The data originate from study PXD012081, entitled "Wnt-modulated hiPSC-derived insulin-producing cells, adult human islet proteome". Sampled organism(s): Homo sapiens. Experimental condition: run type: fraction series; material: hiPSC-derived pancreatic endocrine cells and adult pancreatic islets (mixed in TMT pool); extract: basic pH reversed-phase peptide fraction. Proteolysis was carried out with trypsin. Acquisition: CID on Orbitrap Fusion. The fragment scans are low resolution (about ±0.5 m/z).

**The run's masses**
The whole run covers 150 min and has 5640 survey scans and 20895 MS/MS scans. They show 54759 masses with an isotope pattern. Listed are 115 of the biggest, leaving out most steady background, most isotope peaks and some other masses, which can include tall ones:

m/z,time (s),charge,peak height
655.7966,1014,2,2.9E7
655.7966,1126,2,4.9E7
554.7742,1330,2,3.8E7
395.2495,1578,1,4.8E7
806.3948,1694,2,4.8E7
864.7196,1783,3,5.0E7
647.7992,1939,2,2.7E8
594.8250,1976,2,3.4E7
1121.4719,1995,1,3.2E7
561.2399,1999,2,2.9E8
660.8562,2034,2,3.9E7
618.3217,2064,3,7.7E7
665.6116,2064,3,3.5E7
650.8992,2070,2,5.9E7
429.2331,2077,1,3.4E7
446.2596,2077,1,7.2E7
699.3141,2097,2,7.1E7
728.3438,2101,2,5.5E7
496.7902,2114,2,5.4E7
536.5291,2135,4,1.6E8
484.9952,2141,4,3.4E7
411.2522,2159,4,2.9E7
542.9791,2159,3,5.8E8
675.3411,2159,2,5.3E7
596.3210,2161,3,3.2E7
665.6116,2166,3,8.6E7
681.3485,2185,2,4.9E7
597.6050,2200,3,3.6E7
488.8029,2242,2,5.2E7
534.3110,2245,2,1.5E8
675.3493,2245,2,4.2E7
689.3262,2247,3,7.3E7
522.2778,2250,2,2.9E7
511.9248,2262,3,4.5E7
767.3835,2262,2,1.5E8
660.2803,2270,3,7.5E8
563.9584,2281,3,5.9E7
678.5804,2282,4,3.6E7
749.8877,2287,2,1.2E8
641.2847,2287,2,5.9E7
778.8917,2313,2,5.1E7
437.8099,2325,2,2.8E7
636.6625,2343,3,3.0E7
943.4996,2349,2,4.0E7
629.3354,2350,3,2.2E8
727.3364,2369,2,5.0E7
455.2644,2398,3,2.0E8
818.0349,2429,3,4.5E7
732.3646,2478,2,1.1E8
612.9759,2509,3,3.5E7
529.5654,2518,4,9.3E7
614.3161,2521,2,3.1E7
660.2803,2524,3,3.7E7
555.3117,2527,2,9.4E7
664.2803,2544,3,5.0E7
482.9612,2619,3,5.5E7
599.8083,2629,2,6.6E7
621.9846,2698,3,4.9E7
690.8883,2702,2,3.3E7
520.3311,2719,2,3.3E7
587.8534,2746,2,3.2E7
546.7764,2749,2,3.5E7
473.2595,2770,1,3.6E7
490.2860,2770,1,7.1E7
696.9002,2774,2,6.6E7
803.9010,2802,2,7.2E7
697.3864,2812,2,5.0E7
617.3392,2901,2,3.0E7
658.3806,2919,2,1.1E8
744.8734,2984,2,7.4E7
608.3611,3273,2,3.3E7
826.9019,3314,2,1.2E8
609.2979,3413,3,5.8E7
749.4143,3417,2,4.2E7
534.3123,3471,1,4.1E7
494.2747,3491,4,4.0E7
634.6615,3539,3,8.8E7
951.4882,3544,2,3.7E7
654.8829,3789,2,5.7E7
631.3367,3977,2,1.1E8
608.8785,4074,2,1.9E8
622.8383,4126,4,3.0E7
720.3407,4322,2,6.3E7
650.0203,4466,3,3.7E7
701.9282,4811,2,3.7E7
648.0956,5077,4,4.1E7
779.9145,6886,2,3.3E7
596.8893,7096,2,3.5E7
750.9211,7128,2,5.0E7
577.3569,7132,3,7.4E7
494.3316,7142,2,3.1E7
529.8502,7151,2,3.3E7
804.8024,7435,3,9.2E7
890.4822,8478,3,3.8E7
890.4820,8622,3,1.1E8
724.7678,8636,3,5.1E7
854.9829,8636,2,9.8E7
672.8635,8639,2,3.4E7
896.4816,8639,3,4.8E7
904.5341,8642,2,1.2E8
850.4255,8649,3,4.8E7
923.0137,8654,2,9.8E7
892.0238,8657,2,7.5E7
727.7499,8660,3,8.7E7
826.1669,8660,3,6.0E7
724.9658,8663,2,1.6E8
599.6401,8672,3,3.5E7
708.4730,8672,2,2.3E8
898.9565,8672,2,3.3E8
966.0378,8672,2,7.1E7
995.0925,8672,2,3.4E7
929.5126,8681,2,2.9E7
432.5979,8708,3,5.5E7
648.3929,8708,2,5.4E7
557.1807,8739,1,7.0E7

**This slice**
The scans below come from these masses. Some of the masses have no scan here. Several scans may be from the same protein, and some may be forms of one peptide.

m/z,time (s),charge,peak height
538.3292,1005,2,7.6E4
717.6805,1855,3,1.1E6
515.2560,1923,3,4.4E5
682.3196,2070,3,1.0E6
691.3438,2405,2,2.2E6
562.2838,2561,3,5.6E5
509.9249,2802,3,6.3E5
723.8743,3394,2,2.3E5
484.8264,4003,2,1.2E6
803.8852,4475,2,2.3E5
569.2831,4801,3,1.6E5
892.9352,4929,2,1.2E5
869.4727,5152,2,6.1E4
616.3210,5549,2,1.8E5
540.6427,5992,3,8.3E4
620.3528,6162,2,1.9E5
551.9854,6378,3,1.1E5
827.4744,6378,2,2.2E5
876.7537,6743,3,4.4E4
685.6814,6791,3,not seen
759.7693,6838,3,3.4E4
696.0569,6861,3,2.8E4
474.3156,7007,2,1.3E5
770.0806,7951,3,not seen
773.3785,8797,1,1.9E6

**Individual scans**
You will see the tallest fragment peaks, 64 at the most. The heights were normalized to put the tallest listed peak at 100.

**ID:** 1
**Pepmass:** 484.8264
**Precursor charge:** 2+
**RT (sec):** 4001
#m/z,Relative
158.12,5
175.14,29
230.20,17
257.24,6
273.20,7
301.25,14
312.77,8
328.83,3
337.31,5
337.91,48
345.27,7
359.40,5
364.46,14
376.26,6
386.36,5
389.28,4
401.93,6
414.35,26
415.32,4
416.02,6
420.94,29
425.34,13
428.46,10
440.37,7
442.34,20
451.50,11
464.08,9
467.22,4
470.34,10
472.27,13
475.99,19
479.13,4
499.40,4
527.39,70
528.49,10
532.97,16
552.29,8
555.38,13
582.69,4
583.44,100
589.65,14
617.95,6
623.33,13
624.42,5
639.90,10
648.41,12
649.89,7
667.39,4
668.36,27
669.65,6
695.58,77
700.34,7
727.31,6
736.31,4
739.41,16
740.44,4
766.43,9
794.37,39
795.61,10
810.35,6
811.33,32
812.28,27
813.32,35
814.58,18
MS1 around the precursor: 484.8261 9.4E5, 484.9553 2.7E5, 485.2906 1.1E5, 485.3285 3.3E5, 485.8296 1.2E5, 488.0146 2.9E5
Explained peaks:
m/z 175.14: y1 +R
m/z 345.27: y3 +AV
m/z 442.34: y4 +P
m/z 555.38: y5 +L
m/z 668.36: y6 +L
m/z 301.25: b1 +[TMT6plex]-A
m/z 414.35: b2 +L
m/z 527.39: b3 +L
m/z 624.42: b4 +P
m/z 695.58: b5 +A
m/z 158.12: y1-NH3
m/z 257.24: y2-NH3
m/z 273.20: a1
m/z 386.36: a2
m/z 499.40: a3
m/z 475.99: precursor-H2O++
m/z 415.32: b2 isotope
m/z 528.49: b3 isotope
Proposed sequence: [TMT6plex]-ALLPAVR
Confidence: 0.99
Competing matches: n/a
From: Protein Wnt-6 (WNT6, Q9Y6F9) (or a close relative)

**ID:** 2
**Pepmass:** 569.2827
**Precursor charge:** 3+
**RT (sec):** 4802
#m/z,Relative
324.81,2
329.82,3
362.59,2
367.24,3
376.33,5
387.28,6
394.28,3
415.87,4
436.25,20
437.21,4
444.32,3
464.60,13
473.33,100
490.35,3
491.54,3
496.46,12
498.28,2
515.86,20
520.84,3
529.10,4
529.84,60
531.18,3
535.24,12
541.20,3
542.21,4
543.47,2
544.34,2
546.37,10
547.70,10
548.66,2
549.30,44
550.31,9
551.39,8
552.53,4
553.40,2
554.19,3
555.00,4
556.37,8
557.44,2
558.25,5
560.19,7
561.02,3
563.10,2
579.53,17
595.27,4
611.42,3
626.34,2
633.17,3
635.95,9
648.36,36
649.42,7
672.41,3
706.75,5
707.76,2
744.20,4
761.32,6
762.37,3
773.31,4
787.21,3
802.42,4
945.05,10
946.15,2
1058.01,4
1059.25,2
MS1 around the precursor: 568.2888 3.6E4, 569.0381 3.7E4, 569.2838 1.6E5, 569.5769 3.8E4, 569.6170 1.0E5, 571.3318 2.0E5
Explained peaks:
m/z 436.25: y3 +FNR
m/z 549.30: y4 +I
m/z 648.36: y5 +V
m/z 367.24: b1 +[TMT6plex]-H
m/z 498.28: b2 +M
m/z 773.31: b4 +C[Carbamidomethyl]D
m/z 473.33: b6++ +GD
m/z 529.84: b7++ +I
m/z 579.53: b8++ +V
m/z 635.95: b9++ +I
m/z 515.86: y9-H2O++
m/z 437.21: y3 isotope
m/z 550.31: y4 isotope
m/z 649.42: y5 isotope
Proposed sequence: [TMT6plex]-HMC[Carbamidomethyl]DGDIVIFNR
Confidence: 0.99
Competing matches: n/a
From: DNA-directed RNA polymerase II subunit RPB1 (POLR2A, P24928)

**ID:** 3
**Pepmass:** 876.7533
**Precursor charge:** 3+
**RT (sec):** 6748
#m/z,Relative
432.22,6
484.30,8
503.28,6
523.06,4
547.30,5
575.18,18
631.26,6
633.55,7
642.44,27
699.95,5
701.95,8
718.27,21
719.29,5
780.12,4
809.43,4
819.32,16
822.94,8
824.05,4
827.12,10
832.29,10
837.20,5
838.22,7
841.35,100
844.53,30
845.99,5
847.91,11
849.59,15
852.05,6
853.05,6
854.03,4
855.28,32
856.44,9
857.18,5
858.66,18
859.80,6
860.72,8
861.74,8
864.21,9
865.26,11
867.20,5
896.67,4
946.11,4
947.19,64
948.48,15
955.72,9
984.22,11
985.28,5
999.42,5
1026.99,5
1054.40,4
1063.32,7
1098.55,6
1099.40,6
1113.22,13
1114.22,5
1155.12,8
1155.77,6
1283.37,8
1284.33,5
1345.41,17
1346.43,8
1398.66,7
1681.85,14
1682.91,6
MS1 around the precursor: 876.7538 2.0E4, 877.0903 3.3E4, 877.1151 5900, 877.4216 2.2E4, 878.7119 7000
Explained peaks:
m/z 432.22: y4
m/z 503.28: y5 +A
m/z 631.26: y6 +Q
m/z 718.27: y7 +S
m/z 855.28: y8 +H
m/z 984.22: y9 +E
m/z 1113.22: y10 +E
m/z 1283.37: y12 +GL
m/z 642.44: y12++
m/z 1398.66: y13 +D
m/z 699.95: y13++
m/z 1681.85: y15 +PW
m/z 841.35: y15++
m/z 575.18: b3 +[TMT6plex]-QGC[Carbamidomethyl]
m/z 819.32: b5 +PF
m/z 947.19: b6 +Q
m/z 1345.41: b9 +PWD
m/z 822.94: b12++ +GLE
m/z 955.72: b14++ +EH
m/z 999.42: b15++ +S
m/z 1063.32: b16++ +Q
m/z 1155.12: b18++ +AL
m/z 837.20: y8-H2O
m/z 838.22: y8-NH3
m/z 832.29: y15-H2O++
m/z 1054.40: b16-H2O++
m/z 719.29: y7 isotope
m/z 856.44: y8 isotope
m/z 985.28: y9 isotope
m/z 1114.22: y10 isotope
m/z 1284.33: y12 isotope
m/z 1346.43: b9 isotope
m/z 1682.91: y15 isotope
Proposed sequence: [TMT6plex]-QGC[Carbamidomethyl]PFQPWDGLEEHSQALSGR
Confidence: 0.99
Competing matches: n/a
From: DNA dC->dU-editing enzyme APOBEC-3B (APOBEC3B, Q9UH17)

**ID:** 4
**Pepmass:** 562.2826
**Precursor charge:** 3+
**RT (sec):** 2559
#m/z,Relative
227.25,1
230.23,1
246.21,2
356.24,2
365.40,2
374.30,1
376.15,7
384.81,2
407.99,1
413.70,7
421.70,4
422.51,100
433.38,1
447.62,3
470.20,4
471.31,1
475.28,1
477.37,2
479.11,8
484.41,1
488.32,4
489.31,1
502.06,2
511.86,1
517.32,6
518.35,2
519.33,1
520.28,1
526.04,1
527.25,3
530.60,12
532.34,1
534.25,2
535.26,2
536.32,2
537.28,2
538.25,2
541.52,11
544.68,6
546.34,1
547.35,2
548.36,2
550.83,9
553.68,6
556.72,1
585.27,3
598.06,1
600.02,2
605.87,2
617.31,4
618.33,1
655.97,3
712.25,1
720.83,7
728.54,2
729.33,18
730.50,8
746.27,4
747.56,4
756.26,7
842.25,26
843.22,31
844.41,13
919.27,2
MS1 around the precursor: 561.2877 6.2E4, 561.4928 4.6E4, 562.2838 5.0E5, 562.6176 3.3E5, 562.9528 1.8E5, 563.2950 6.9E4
Explained peaks:
m/z 488.32: y4
m/z 617.31: y5 +E
m/z 746.27: y6 +E
m/z 843.22: y7 +P
m/z 422.51: y7++
m/z 517.32: b3 +[TMT6plex]-TDA
m/z 729.33: b5 +PD
m/z 842.25: b6 +L
m/z 421.70: b6++
m/z 356.24: y3-H2O
m/z 527.25: y9-H2O++
m/z 489.31: y4 isotope
m/z 518.35: b3 isotope
m/z 618.33: y5 isotope
m/z 730.50: b5 isotope
m/z 844.41: y7 isotope
Proposed sequence: [TMT6plex]-TDAPDLPEENQAR
Confidence: 0.99
Competing matches: n/a
From: Complement C5 (C5, P01031)

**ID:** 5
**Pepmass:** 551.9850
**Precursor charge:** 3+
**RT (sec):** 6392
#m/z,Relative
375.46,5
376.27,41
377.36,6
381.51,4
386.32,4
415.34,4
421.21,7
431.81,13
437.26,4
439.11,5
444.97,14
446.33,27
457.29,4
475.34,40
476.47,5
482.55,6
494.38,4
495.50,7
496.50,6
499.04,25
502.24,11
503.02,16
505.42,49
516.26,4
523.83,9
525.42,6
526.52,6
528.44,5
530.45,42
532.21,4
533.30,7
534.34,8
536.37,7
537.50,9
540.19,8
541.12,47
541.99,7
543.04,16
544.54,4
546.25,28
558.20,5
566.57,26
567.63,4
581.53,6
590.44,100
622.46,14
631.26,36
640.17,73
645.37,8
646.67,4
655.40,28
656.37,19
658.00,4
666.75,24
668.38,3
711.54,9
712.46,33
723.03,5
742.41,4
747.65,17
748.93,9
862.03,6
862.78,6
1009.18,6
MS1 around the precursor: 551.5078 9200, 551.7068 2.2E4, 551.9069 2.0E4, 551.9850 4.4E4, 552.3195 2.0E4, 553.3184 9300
Explained peaks:
m/z 376.27: y1 +K[TMT6plex]
m/z 475.34: y2 +V
m/z 645.37: y4 +VA
m/z 533.30: y7++ +C[Carbamidomethyl]LF
m/z 431.81: b6++
m/z 505.42: b7++ +F
m/z 590.44: b9++ +VA
m/z 640.17: b10++ +V
m/z 377.36: y1 isotope
m/z 476.47: y2 isotope
Proposed sequence: [TMT6plex]-NSGTC[Carbamidomethyl]LFVAVK[TMT6plex]
Confidence: 0.90
Competing matches: n/a
From: Serine/threonine-protein kinase MRCK beta (CDC42BPB, Q9Y5S2)

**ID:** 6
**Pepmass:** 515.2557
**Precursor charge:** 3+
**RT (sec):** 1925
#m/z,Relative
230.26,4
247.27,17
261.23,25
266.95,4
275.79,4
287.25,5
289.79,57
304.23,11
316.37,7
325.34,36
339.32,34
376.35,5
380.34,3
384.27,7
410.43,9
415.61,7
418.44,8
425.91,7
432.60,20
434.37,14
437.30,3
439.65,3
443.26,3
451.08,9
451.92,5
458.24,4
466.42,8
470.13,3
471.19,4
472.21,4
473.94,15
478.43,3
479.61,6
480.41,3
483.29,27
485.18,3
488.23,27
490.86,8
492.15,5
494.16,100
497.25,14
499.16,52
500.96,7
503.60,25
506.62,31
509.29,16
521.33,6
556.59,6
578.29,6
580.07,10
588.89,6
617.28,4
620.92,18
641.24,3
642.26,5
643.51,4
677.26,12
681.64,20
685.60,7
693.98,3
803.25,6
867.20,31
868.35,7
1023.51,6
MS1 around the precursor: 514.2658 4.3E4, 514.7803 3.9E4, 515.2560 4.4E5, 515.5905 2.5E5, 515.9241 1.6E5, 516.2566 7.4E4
Explained peaks:
m/z 304.23: y2 +ER
m/z 580.07: y4 +M[Oxidation]E
m/z 867.20: y6 +WT
m/z 434.37: y6++
m/z 1023.51: y8 +GV
m/z 384.27: b2 +[TMT6plex]-GP
m/z 521.33: b3 +H
m/z 261.23: b3++
m/z 578.29: b4 +G
m/z 289.79: b4++
m/z 677.26: b5 +V
m/z 339.32: b5++
m/z 432.60: b6++ +W
m/z 620.92: b9++ +TM[Oxidation]E
m/z 473.94: b7-H2O++
m/z 503.60: y8-NH3++ or y8-H2O++
m/z 509.29: precursor-H2O+++
m/z 868.35: y6 isotope
Proposed sequence: [TMT6plex]-GPHGVWTM[Oxidation]EER
Confidence: 0.99
Competing matches: n/a
From: NAD-dependent protein deacylase sirtuin-6 (SIRT6, Q8N6T7)

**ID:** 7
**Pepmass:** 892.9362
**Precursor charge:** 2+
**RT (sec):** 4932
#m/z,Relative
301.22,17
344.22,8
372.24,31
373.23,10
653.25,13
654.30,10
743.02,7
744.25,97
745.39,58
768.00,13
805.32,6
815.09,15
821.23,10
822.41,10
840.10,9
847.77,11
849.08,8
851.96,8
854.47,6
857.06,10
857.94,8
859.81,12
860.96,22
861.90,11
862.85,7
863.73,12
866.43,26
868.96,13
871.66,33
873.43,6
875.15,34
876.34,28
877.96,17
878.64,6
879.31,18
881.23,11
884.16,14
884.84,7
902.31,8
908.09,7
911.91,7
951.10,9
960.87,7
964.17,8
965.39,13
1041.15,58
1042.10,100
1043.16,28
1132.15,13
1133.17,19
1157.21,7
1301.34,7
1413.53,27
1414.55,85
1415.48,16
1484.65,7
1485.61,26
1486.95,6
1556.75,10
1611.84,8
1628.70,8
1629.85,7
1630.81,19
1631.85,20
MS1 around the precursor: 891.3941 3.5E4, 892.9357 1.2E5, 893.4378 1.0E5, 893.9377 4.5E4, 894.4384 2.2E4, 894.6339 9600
Explained peaks:
m/z 653.25: y5
m/z 821.23: y7 +PA
m/z 1041.15: y9 +YG
m/z 1413.53: y12 +PC[Carbamidomethyl]D
m/z 1484.65: y13 +A
m/z 743.02: y13++
m/z 301.22: b1 +[TMT6plex]-A
m/z 372.24: b2 +A
m/z 744.25: b5 +PC[Carbamidomethyl]D
m/z 964.17: b7 +YG
m/z 344.22: a2
m/z 879.31: a6
m/z 884.16: precursor-H2O++
m/z 373.23: b2 isotope
m/z 745.39: b5 isotope
Proposed sequence: [TMT6plex]-AAPC[Carbamidomethyl]DYGPAPAFYR
Confidence: 0.90
Competing matches: n/a
From: Homeobox protein Hox-B6 (HOXB6, P17509)

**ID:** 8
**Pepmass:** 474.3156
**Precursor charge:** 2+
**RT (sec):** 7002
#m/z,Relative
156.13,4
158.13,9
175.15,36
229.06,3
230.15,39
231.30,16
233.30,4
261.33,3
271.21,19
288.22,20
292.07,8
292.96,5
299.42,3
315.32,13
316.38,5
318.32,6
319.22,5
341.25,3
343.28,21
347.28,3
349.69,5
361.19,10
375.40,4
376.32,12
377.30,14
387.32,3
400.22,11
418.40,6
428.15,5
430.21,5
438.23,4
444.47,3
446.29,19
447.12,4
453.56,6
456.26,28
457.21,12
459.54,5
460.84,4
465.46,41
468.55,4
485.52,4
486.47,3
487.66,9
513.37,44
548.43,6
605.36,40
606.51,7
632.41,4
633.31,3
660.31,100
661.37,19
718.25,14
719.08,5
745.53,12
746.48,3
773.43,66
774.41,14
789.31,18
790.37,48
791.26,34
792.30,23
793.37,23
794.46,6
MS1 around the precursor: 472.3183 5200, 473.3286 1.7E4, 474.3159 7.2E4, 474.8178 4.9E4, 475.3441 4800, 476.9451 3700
Explained peaks: nothing assigned
Proposed sequence: no reliable match

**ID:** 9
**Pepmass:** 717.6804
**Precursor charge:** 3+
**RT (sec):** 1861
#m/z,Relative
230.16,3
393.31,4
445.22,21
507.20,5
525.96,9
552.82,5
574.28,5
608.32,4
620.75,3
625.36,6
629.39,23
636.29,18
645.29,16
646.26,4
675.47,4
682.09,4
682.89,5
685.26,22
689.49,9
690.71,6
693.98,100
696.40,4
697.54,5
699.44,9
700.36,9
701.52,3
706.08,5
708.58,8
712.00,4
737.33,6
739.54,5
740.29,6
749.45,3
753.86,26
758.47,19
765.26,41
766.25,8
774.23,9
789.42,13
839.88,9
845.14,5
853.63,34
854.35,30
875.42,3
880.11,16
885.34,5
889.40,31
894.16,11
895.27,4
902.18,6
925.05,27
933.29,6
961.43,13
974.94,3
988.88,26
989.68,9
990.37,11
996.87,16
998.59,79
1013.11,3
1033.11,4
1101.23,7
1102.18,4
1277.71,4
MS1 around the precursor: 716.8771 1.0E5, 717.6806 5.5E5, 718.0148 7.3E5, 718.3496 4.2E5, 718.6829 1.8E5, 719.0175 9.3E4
Explained peaks:
m/z 445.22: y4
m/z 574.28: y5 +E
m/z 645.29: y6 +A
m/z 774.23: y7 +E
m/z 629.39: y11++
m/z 693.98: y12++ +E
m/z 758.47: y13++ +E
m/z 880.11: y15++ +NE
m/z 393.31: b1 +[TMT6plex]-Y
m/z 507.20: b2 +N
m/z 636.29: b3 +E
m/z 765.26: b4 +E
m/z 525.96: b6++ +ER
m/z 625.36: b8++ +AQ
m/z 689.49: b9++ +Q
m/z 753.86: b10++ +E
m/z 789.42: b11++ +A
m/z 853.63: b12++ +E
m/z 889.40: b13++ +A
m/z 925.05: b14++ +A
m/z 988.88: b15++ +Q
m/z 885.34: y8-NH3
m/z 749.45: y13-H2O++
m/z 608.32: a3
m/z 737.33: a4
m/z 685.26: y12-NH3++ or y12-H2O++
m/z 646.26: y6 isotope
m/z 766.25: b4 isotope
Proposed sequence: [TMT6plex]-YNEEERAQQEAEAAQR
Confidence: 0.99
Competing matches: n/a
From: Tubulin-folding cofactor B (TBCB, Q99426)

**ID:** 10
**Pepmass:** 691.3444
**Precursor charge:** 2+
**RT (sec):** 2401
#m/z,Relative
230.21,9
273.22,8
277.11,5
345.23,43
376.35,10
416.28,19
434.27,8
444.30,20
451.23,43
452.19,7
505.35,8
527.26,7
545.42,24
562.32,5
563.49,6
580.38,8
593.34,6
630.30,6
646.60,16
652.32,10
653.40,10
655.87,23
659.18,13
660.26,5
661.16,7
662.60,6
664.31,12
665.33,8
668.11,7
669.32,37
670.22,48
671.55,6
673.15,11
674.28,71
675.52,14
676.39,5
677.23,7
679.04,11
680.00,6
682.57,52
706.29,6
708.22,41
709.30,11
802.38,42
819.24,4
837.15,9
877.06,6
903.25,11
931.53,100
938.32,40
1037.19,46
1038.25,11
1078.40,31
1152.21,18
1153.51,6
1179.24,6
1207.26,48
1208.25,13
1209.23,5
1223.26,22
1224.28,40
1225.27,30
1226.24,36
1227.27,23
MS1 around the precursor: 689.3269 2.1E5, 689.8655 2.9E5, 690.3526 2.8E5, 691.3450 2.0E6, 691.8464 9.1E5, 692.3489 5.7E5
Explained peaks:
m/z 451.23: y3 +FER
m/z 580.38: y4 +E
m/z 708.22: y5 +Q
m/z 837.15: y6 +E
m/z 938.32: y7 +T
m/z 1037.19: y8 +V
m/z 345.23: b1 +[TMT6plex]-D
m/z 444.30: b2 +V
m/z 545.42: b3 +T
m/z 674.28: b4 +E
m/z 802.38: b5 +Q
m/z 931.53: b6 +E
m/z 1078.40: b7 +F
m/z 434.27: y3-NH3
m/z 562.32: y4-H2O
m/z 819.24: y6-H2O
m/z 527.26: b3-H2O
m/z 416.28: a2
m/z 682.57: precursor-H2O++
m/z 452.19: y3 isotope
m/z 709.30: y5 isotope
m/z 1038.25: y8 isotope
Proposed sequence: [TMT6plex]-DVTEQEFER
Confidence: 0.99
Competing matches: n/a
From: Collagen alpha-6(VI) chain (COL6A6, A6NMZ7)

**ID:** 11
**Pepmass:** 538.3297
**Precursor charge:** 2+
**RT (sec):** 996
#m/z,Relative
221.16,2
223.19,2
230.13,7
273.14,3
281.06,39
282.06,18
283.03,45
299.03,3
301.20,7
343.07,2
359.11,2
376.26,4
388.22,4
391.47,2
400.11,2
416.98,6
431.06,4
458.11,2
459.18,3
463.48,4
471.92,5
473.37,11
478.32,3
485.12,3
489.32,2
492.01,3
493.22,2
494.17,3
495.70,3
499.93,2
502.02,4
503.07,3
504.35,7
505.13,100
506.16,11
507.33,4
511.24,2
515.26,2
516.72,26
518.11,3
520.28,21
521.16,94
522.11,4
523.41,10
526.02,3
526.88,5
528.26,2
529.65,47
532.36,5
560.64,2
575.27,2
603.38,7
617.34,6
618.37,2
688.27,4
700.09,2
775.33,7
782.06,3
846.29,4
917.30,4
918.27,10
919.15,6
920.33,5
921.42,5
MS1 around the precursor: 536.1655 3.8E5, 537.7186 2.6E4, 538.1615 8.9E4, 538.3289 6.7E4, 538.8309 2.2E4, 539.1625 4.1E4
Explained peaks: nothing assigned
Proposed sequence: no peptide assigned

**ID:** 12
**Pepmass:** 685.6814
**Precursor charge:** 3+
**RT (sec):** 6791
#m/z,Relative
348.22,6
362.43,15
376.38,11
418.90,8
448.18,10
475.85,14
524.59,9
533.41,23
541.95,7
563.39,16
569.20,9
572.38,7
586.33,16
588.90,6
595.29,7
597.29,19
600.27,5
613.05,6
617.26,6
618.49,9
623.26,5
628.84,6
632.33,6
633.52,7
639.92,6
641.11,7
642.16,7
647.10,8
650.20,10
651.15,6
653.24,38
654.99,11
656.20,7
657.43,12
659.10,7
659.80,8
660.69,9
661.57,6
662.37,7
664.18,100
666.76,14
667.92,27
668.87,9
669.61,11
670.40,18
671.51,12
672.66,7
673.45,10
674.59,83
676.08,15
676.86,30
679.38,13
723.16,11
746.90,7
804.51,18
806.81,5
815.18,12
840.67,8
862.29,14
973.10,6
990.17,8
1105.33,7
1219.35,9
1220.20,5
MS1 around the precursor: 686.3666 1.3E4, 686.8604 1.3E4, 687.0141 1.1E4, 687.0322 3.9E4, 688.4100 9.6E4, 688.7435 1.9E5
Explained peaks:
m/z 448.18: y3 +LC[Carbamidomethyl]R
m/z 563.39: y4 +D
m/z 676.08: y5 +L
m/z 862.29: y6 +W
m/z 990.17: y7 +Q
m/z 1105.33: y8 +D
m/z 1219.35: y9 +N
m/z 666.76: y10++ +L
m/z 586.33: b3 +[TMT6plex]-EIN
m/z 723.16: b4 +H
m/z 362.43: b4++
m/z 475.85: b6++ +LN
m/z 533.41: b7++ +D
m/z 597.29: b8++ +Q
m/z 746.90: b10++ +WL
m/z 804.51: b11++ +D
m/z 569.20: b3-NH3
m/z 1220.20: y9 isotope
Proposed sequence: [TMT6plex]-EINHLNDQWLDLC[Carbamidomethyl]R
Confidence: 0.99
Competing matches: n/a
From: Nesprin-1 (SYNE1, Q8NF91)

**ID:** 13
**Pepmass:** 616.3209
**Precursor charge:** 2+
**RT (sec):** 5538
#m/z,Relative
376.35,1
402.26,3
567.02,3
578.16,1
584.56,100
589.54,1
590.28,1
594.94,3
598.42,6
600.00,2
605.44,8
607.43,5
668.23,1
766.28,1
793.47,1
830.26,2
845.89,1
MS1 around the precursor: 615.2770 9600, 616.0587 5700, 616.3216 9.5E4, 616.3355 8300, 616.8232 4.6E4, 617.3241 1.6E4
Explained peaks:
m/z 830.26: y6
m/z 402.26: b2 +[TMT6plex]-GD
m/z 607.43: precursor-H2O++
Proposed sequence: [TMT6plex]-GDFFM[Oxidation]TLR
Confidence: 0.60
Competing matches: n/a
From: Vacuolar protein sorting-associated protein 16 homolog (VPS16, Q9H269), if the peptide is right

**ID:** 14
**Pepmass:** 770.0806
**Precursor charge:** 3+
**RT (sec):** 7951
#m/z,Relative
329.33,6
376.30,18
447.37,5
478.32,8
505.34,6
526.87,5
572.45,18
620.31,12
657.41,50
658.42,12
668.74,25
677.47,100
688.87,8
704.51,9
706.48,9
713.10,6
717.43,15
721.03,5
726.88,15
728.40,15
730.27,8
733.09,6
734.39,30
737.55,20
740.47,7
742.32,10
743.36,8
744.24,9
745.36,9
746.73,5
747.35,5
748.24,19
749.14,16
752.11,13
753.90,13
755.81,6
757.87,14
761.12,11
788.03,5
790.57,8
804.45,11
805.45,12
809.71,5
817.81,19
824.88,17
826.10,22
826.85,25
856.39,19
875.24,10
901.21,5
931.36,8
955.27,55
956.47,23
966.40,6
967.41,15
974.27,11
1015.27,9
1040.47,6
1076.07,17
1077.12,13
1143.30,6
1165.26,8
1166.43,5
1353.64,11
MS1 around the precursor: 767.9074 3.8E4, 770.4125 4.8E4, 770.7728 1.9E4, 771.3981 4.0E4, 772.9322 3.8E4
Explained peaks: nothing assigned
Proposed sequence: no reliable match

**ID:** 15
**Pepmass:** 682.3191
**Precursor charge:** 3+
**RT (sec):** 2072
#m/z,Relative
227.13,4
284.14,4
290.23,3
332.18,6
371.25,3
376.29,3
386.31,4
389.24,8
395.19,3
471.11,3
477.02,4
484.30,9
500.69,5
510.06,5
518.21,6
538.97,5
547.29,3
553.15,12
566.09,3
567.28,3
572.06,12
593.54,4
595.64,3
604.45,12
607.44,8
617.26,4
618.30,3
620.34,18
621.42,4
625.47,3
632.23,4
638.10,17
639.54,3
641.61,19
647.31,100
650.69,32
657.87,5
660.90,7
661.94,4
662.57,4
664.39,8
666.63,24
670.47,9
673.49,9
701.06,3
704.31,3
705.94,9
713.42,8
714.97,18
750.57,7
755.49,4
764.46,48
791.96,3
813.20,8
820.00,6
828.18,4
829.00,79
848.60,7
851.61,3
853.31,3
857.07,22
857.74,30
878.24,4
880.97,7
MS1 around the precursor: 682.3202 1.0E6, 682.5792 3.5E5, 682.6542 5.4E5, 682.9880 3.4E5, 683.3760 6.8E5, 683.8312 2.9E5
Explained peaks:
m/z 332.18: y3 +PES
m/z 389.24: y4 +G
m/z 518.21: y5 +E
m/z 617.26: y6 +V
m/z 713.42: y13++
m/z 386.31: b2 +[TMT6plex]-GV
m/z 620.34: b4 +PH
m/z 650.69: b10++
m/z 714.97: b11++ +Q
m/z 764.46: b12++ +V
m/z 829.00: b13++ +E
m/z 553.15: b13+++
m/z 857.74: b14++ +G
m/z 572.06: b14+++
m/z 604.45: b15+++ +P
m/z 647.31: b16+++ +E
m/z 705.94: b11-H2O++
m/z 621.42: b4 isotope
Proposed sequence: [TMT6plex]-GVPHPEDDHSQVEGPES
Confidence: 0.99
Competing matches: n/a
From: Pyridoxal-dependent decarboxylase domain-containing protein 1 (PDXDC1, Q6P996)

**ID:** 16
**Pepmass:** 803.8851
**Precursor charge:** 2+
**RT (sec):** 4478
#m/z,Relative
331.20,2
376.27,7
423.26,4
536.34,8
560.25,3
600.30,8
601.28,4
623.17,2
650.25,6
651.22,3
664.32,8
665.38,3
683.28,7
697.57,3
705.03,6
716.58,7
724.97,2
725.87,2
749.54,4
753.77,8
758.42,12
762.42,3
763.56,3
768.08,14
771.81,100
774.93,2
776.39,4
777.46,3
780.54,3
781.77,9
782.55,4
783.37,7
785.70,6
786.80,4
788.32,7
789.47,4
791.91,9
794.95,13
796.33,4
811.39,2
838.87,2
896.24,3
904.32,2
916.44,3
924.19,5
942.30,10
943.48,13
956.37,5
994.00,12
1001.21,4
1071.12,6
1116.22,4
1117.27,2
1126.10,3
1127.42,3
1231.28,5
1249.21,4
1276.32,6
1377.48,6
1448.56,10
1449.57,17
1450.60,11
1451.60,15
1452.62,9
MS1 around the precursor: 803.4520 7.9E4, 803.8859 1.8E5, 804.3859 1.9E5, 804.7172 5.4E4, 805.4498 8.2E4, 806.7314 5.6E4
Explained peaks:
m/z 376.27: y1 +K[TMT6plex]
m/z 536.34: y2 +C[Carbamidomethyl]
m/z 683.28: y3 +F
m/z 796.33: y4 +L
m/z 956.37: y5 +C[Carbamidomethyl]
m/z 331.20: b1 +[TMT6plex]-T
m/z 811.39: b4 +C[Carbamidomethyl]C[Carbamidomethyl]C[Carbamidomethyl]
m/z 924.19: b5 +L
m/z 623.17: a3
m/z 794.95: precursor-H2O++
Proposed sequence: [TMT6plex]-TC[Carbamidomethyl]C[Carbamidomethyl]C[Carbamidomethyl]LFC[Carbamidomethyl]K[TMT6plex]
Confidence: 0.90
Competing matches: n/a
From: Collagen alpha-6(VI) chain (COL6A6, A6NMZ7)

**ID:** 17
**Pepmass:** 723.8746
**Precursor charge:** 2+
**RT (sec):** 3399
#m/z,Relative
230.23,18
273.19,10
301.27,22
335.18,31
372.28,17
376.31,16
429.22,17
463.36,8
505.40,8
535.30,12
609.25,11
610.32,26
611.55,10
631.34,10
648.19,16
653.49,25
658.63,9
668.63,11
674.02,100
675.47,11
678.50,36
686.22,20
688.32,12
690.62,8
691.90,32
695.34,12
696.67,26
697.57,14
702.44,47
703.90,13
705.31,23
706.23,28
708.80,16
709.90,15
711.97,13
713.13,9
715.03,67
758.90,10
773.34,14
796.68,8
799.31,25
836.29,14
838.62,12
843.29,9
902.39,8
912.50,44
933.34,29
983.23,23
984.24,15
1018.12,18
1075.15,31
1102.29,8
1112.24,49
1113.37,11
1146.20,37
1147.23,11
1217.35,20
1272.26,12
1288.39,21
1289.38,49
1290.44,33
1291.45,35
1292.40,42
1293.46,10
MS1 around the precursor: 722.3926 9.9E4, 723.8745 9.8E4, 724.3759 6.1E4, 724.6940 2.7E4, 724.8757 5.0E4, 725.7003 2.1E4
Explained peaks:
m/z 335.18: y2 +C[Carbamidomethyl]R
m/z 535.30: y4 +AE
m/z 648.19: y5 +L
m/z 1018.12: y8 +PC[Carbamidomethyl]L
m/z 1075.15: y9 +G
m/z 1146.20: y10 +A
m/z 301.27: b1 +[TMT6plex]-A
m/z 372.28: b2 +A
m/z 429.22: b3 +G
m/z 686.22: b5 +PC[Carbamidomethyl]
m/z 799.31: b6 +L
m/z 912.50: b7 +L
m/z 1112.24: b9 +AE
m/z 273.19: a1
m/z 715.03: precursor-H2O++
m/z 1113.37: b9 isotope
m/z 1147.23: y10 isotope
Proposed sequence: [TMT6plex]-AAGPC[Carbamidomethyl]LLAEC[Carbamidomethyl]R
Confidence: 0.99
Competing matches: n/a
From: ADP-ribose glycohydrolase MACROD2 (MACROD2, A1Z1Q3)

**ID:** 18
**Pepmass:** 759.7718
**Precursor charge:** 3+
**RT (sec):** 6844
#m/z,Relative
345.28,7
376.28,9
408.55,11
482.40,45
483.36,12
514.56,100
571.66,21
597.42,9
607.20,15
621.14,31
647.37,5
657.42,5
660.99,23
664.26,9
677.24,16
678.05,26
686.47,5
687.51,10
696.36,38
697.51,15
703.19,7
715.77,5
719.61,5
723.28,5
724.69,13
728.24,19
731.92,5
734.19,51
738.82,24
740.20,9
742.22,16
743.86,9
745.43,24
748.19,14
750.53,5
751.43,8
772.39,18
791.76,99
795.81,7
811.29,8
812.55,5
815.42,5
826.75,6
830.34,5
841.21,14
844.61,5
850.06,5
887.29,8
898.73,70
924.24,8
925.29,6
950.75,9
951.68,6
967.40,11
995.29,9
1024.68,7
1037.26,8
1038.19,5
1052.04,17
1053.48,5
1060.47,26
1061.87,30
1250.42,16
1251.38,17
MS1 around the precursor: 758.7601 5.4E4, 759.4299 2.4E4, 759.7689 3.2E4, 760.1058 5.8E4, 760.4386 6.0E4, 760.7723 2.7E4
Explained peaks:
m/z 482.40: y4
m/z 597.42: y5 +N[Deamidated]
m/z 696.36: y6 +V
m/z 811.29: y7 +D
m/z 731.92: y13++
m/z 967.40: y15++ +IK[TMT6plex]
m/z 345.28: b1 +[TMT6plex]-D
m/z 815.42: b3 +IK[TMT6plex]
m/z 408.55: b3++
m/z 514.56: b5++ +PD
m/z 571.66: b6++ +N
m/z 621.14: b7++ +V
m/z 677.24: b8++ +L
m/z 734.19: b9++ +L
m/z 791.76: b10++ +D
m/z 841.21: b11++ +V
m/z 898.73: b12++ +N[Deamidated]
m/z 664.26: b14+++ +GH
m/z 1052.04: b15++ +I
m/z 483.36: y4 isotope
m/z 697.51: y6 isotope
Proposed sequence: [TMT6plex]-DIK[TMT6plex]PDNVLLDVN[Deamidated]GHIR
Confidence: 0.98
Competing matches: n/a
From: Serine/threonine-protein kinase MRCK beta (CDC42BPB, Q9Y5S2)

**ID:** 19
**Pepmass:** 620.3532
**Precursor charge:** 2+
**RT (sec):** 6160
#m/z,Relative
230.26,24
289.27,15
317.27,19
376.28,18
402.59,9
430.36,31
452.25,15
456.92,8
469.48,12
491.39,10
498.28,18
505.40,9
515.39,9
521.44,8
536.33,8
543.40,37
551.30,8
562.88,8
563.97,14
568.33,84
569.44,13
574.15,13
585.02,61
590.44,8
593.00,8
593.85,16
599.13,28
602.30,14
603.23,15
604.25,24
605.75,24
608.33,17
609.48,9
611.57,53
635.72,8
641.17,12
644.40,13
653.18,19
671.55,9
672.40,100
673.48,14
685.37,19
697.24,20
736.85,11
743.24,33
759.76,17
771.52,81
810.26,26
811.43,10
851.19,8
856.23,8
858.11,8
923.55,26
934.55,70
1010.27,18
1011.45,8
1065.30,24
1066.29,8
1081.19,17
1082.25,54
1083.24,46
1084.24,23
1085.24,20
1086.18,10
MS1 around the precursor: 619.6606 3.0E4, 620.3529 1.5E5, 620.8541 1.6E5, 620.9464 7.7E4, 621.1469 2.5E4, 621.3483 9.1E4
Explained peaks:
m/z 568.33: y4
m/z 697.24: y5 +E
m/z 923.55: y7 +LI
m/z 317.27: b1 +[TMT6plex]-S
m/z 430.36: b2 +L
m/z 543.40: b3 +I
m/z 672.40: b4 +E
m/z 771.52: b5 +V
m/z 934.55: b6 +Y
m/z 452.25: y3-NH3
m/z 551.30: y4-NH3
m/z 289.27: a1
m/z 515.39: a3
m/z 644.40: a4
m/z 611.57: precursor-H2O++
m/z 569.44: y4 isotope
m/z 673.48: b4 isotope
Proposed sequence: [TMT6plex]-SLIEVYMR
Confidence: 0.99
Competing matches: n/a
From: Alpha-N-acetylgalactosaminidase (NAGA, P17050)

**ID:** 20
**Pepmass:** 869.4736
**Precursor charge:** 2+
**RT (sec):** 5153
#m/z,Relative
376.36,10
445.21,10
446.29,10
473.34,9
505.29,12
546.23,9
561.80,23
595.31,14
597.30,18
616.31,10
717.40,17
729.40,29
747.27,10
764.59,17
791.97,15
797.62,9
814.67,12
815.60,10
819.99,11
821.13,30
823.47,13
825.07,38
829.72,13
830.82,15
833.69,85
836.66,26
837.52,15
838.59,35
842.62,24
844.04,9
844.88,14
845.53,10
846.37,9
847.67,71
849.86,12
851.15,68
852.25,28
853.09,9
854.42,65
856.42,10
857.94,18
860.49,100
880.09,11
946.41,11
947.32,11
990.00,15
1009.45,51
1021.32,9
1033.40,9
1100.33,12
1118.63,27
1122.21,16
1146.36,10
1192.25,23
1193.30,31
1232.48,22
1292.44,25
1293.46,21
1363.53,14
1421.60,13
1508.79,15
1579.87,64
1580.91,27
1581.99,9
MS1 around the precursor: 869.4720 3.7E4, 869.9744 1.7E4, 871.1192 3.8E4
Explained peaks:
m/z 446.29: y4
m/z 616.31: y6 +AV
m/z 729.40: y7 +L
m/z 1021.32: y9 +YE
m/z 1192.25: y11 +GN
m/z 1421.60: y13 +QT
m/z 445.21: b2 +[TMT6plex]-SQ
m/z 546.23: b3 +T
m/z 717.40: b5 +GN
m/z 880.09: b6 +Y
m/z 1009.45: b7 +E
m/z 1122.21: b8 +L
m/z 1193.30: b9 +A
m/z 1292.44: b10 +V
m/z 1363.53: b11 +A
m/z 860.49: precursor-H2O++
Proposed sequence: [TMT6plex]-SQTGNYELAVALSR
Confidence: 0.99
Competing matches: n/a
From: Dolichyl-diphosphooligosaccharide--protein glycosyltransferase 48 kDa subunit (DDOST, P39656)

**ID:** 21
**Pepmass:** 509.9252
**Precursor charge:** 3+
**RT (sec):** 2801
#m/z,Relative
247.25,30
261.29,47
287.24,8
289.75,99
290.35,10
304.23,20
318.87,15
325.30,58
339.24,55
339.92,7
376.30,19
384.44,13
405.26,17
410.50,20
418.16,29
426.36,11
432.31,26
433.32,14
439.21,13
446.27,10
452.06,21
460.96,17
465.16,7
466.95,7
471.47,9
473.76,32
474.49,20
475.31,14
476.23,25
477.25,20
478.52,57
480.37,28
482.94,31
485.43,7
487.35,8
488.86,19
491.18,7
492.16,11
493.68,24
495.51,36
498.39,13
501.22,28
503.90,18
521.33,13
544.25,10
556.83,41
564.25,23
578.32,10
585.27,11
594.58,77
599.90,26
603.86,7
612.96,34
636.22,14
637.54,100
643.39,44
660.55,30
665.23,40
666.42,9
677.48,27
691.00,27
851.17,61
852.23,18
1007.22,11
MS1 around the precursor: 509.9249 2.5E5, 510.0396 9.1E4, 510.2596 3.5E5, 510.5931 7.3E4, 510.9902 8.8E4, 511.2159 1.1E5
Compared with scan 6, the neutral mass is about 15.99 Da lighter. Shared peaks include scan 6's b3, b3++, b4, b4++, b5++, b6++ and y2. Shifted by that mass, divided by the ion's charge: scan 6's b9++ to 612.96, y4 to 564.25, y6 to 851.17, y6++ to 426.36.
Explained peaks:
m/z 304.23: y2 +ER
m/z 564.25: y4 +ME
m/z 665.23: y5 +T
m/z 851.17: y6 +W
m/z 426.36: y6++
m/z 287.24: b1 +[TMT6plex]-G
m/z 521.33: b3 +PH
m/z 261.29: b3++
m/z 578.32: b4 +G
m/z 289.75: b4++
m/z 339.24: b5++ +V
m/z 432.31: b6++ +W
m/z 482.94: b7++ +T
m/z 612.96: b9++ +ME
m/z 466.95: y7-H2O++
m/z 473.76: b7-H2O++
m/z 603.86: b9-H2O++
m/z 677.48: b10++ or b5
m/z 666.42: y5 isotope
m/z 852.23: y6 isotope
Proposed sequence: [TMT6plex]-GPHGVWTMEER
Confidence: 0.99
Competing matches: n/a
From: NAD-dependent protein deacylase sirtuin-6 (SIRT6, Q8N6T7)

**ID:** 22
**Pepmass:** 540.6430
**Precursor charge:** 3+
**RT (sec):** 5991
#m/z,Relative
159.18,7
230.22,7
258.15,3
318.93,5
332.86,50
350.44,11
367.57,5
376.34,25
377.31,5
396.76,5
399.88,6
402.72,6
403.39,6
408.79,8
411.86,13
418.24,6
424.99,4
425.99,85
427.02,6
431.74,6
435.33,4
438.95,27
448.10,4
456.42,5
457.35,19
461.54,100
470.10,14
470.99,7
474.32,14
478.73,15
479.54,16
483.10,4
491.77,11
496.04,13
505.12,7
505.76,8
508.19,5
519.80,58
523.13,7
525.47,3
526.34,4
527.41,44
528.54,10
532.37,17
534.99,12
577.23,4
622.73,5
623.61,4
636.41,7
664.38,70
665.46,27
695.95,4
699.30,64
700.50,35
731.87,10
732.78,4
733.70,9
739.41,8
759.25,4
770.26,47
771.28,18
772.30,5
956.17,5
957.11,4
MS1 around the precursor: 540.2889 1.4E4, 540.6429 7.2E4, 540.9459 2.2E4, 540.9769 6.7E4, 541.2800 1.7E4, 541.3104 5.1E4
Explained peaks:
m/z 376.34: y1 +K[TMT6plex]
m/z 699.30: y3 +C[Carbamidomethyl]Y
m/z 350.44: y3++
m/z 770.26: y4 +A
m/z 478.73: y5++ +W
m/z 456.42: b2 +[TMT6plex]-IL
m/z 527.41: b3 +A
m/z 664.38: b4 +H
m/z 332.86: b4++
m/z 425.99: b5++ +W
m/z 461.54: b6++ +A
m/z 622.73: b8++ +C[Carbamidomethyl]Y
m/z 532.37: b7-H2O++
m/z 534.99: precursor-H2O+++
m/z 159.18: imm. W
m/z 377.31: y1 isotope
m/z 528.54: b3 isotope
m/z 665.46: b4 isotope
m/z 771.28: y4 isotope
Proposed sequence: [TMT6plex]-ILAHWAC[Carbamidomethyl]YK[TMT6plex]
Confidence: 0.98
Competing matches: n/a
From: Vacuolar protein sorting-associated protein 16 homolog (VPS16, Q9H269)

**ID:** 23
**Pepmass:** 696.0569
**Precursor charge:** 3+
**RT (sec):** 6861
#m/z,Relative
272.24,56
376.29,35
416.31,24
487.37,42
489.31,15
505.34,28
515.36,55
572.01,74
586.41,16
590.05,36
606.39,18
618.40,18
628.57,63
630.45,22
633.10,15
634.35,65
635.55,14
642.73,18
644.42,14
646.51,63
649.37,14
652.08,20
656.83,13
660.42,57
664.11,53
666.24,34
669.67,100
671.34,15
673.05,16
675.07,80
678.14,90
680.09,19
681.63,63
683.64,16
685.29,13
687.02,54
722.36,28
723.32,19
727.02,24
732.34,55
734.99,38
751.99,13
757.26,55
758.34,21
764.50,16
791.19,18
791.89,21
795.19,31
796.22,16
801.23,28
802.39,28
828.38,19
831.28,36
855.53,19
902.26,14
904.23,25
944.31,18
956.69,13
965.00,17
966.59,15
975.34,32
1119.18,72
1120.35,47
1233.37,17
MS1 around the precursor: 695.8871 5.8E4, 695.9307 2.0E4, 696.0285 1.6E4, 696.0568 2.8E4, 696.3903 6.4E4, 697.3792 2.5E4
Explained peaks:
m/z 376.29: y1 +K[TMT6plex]
m/z 505.34: y2 +E
m/z 618.40: y3 +I
m/z 732.34: y4 +N
m/z 831.28: y5 +V
m/z 416.31: y5++
m/z 944.31: y6 +L
m/z 646.51: y9++ +PHL
m/z 666.24: b4
m/z 795.19: b5 +E
m/z 515.36: b7++ +PH
m/z 572.01: b8++ +L
m/z 628.57: b9++ +L
m/z 678.14: b10++ +V
m/z 734.99: b11++ +N
m/z 791.89: b12++ +I
m/z 796.22: b5 isotope
Proposed sequence: [TMT6plex]-SAYDEPHLLVNIEK[TMT6plex]
Confidence: 0.99
Competing matches: n/a
From: Myb/SANT-like DNA-binding domain-containing protein 4 (MSANTD4, Q8NCY6)

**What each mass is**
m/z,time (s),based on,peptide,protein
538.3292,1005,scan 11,unknown,-
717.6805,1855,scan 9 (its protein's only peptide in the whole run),[TMT6plex]-YNEEERAQQEAEAAQR,TBCB (rests on one peptide)
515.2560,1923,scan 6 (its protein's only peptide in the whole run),[TMT6plex]-GPHGVWTM[Oxidation]EER,SIRT6 (rests on one peptide)
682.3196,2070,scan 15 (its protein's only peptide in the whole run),[TMT6plex]-GVPHPEDDHSQVEGPES,PDXDC1 (rests on one peptide)
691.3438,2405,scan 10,[TMT6plex]-DVTEQEFER,COL6A6
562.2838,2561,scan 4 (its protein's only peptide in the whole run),[TMT6plex]-TDAPDLPEENQAR,C5 (rests on one peptide)
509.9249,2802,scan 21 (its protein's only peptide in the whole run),[TMT6plex]-GPHGVWTMEER,SIRT6 (rests on one peptide)
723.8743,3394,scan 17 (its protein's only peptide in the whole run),[TMT6plex]-AAGPC[Carbamidomethyl]LLAEC[Carbamidomethyl]R,MACROD2 (rests on one peptide)
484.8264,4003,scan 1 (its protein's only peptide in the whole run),[TMT6plex]-ALLPAVR,WNT6 (or a close relative) (rests on one peptide)
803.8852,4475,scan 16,[TMT6plex]-TC[Carbamidomethyl]C[Carbamidomethyl]C[Carbamidomethyl]LFC[Carbamidomethyl]K[TMT6plex],COL6A6
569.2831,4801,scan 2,[TMT6plex]-HMC[Carbamidomethyl]DGDIVIFNR,POLR2A
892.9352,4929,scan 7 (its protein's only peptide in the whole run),[TMT6plex]-AAPC[Carbamidomethyl]DYGPAPAFYR,HOXB6 (rests on one peptide)
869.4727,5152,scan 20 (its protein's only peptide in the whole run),[TMT6plex]-SQTGNYELAVALSR,DDOST (rests on one peptide)
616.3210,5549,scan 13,[TMT6plex]-GDFFM[Oxidation]TLR (uncertain),"VPS16, if the peptide is right"
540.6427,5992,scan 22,[TMT6plex]-ILAHWAC[Carbamidomethyl]YK[TMT6plex],VPS16
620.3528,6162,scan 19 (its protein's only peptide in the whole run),[TMT6plex]-SLIEVYMR,NAGA (rests on one peptide)
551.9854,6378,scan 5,[TMT6plex]-NSGTC[Carbamidomethyl]LFVAVK[TMT6plex],CDC42BPB
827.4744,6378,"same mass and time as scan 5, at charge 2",[TMT6plex]-NSGTC[Carbamidomethyl]LFVAVK[TMT6plex],CDC42BPB
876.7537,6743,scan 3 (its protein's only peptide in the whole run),[TMT6plex]-QGC[Carbamidomethyl]PFQPWDGLEEHSQALSGR,APOBEC3B (rests on one peptide)
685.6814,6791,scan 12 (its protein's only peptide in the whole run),[TMT6plex]-EINHLNDQWLDLC[Carbamidomethyl]R,SYNE1 (rests on one peptide)
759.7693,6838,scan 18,[TMT6plex]-DIK[TMT6plex]PDNVLLDVN[Deamidated]GHIR,CDC42BPB
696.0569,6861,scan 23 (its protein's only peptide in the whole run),[TMT6plex]-SAYDEPHLLVNIEK[TMT6plex],MSANTD4 (rests on one peptide)
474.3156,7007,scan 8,unknown,-
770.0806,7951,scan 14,unknown,-
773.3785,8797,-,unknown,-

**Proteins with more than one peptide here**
- Scans 5 and 18: 2 peptides of Serine/threonine-protein kinase MRCK beta (CDC42BPB, Q9Y5S2). These scans cover residues 200-215 and 1339-1349 of its 1711 residues.
- Scans 10 and 16: 2 peptides of Collagen alpha-6(VI) chain (COL6A6, A6NMZ7). These scans cover residues 1382-1389 and 1767-1775 of its 2263 residues.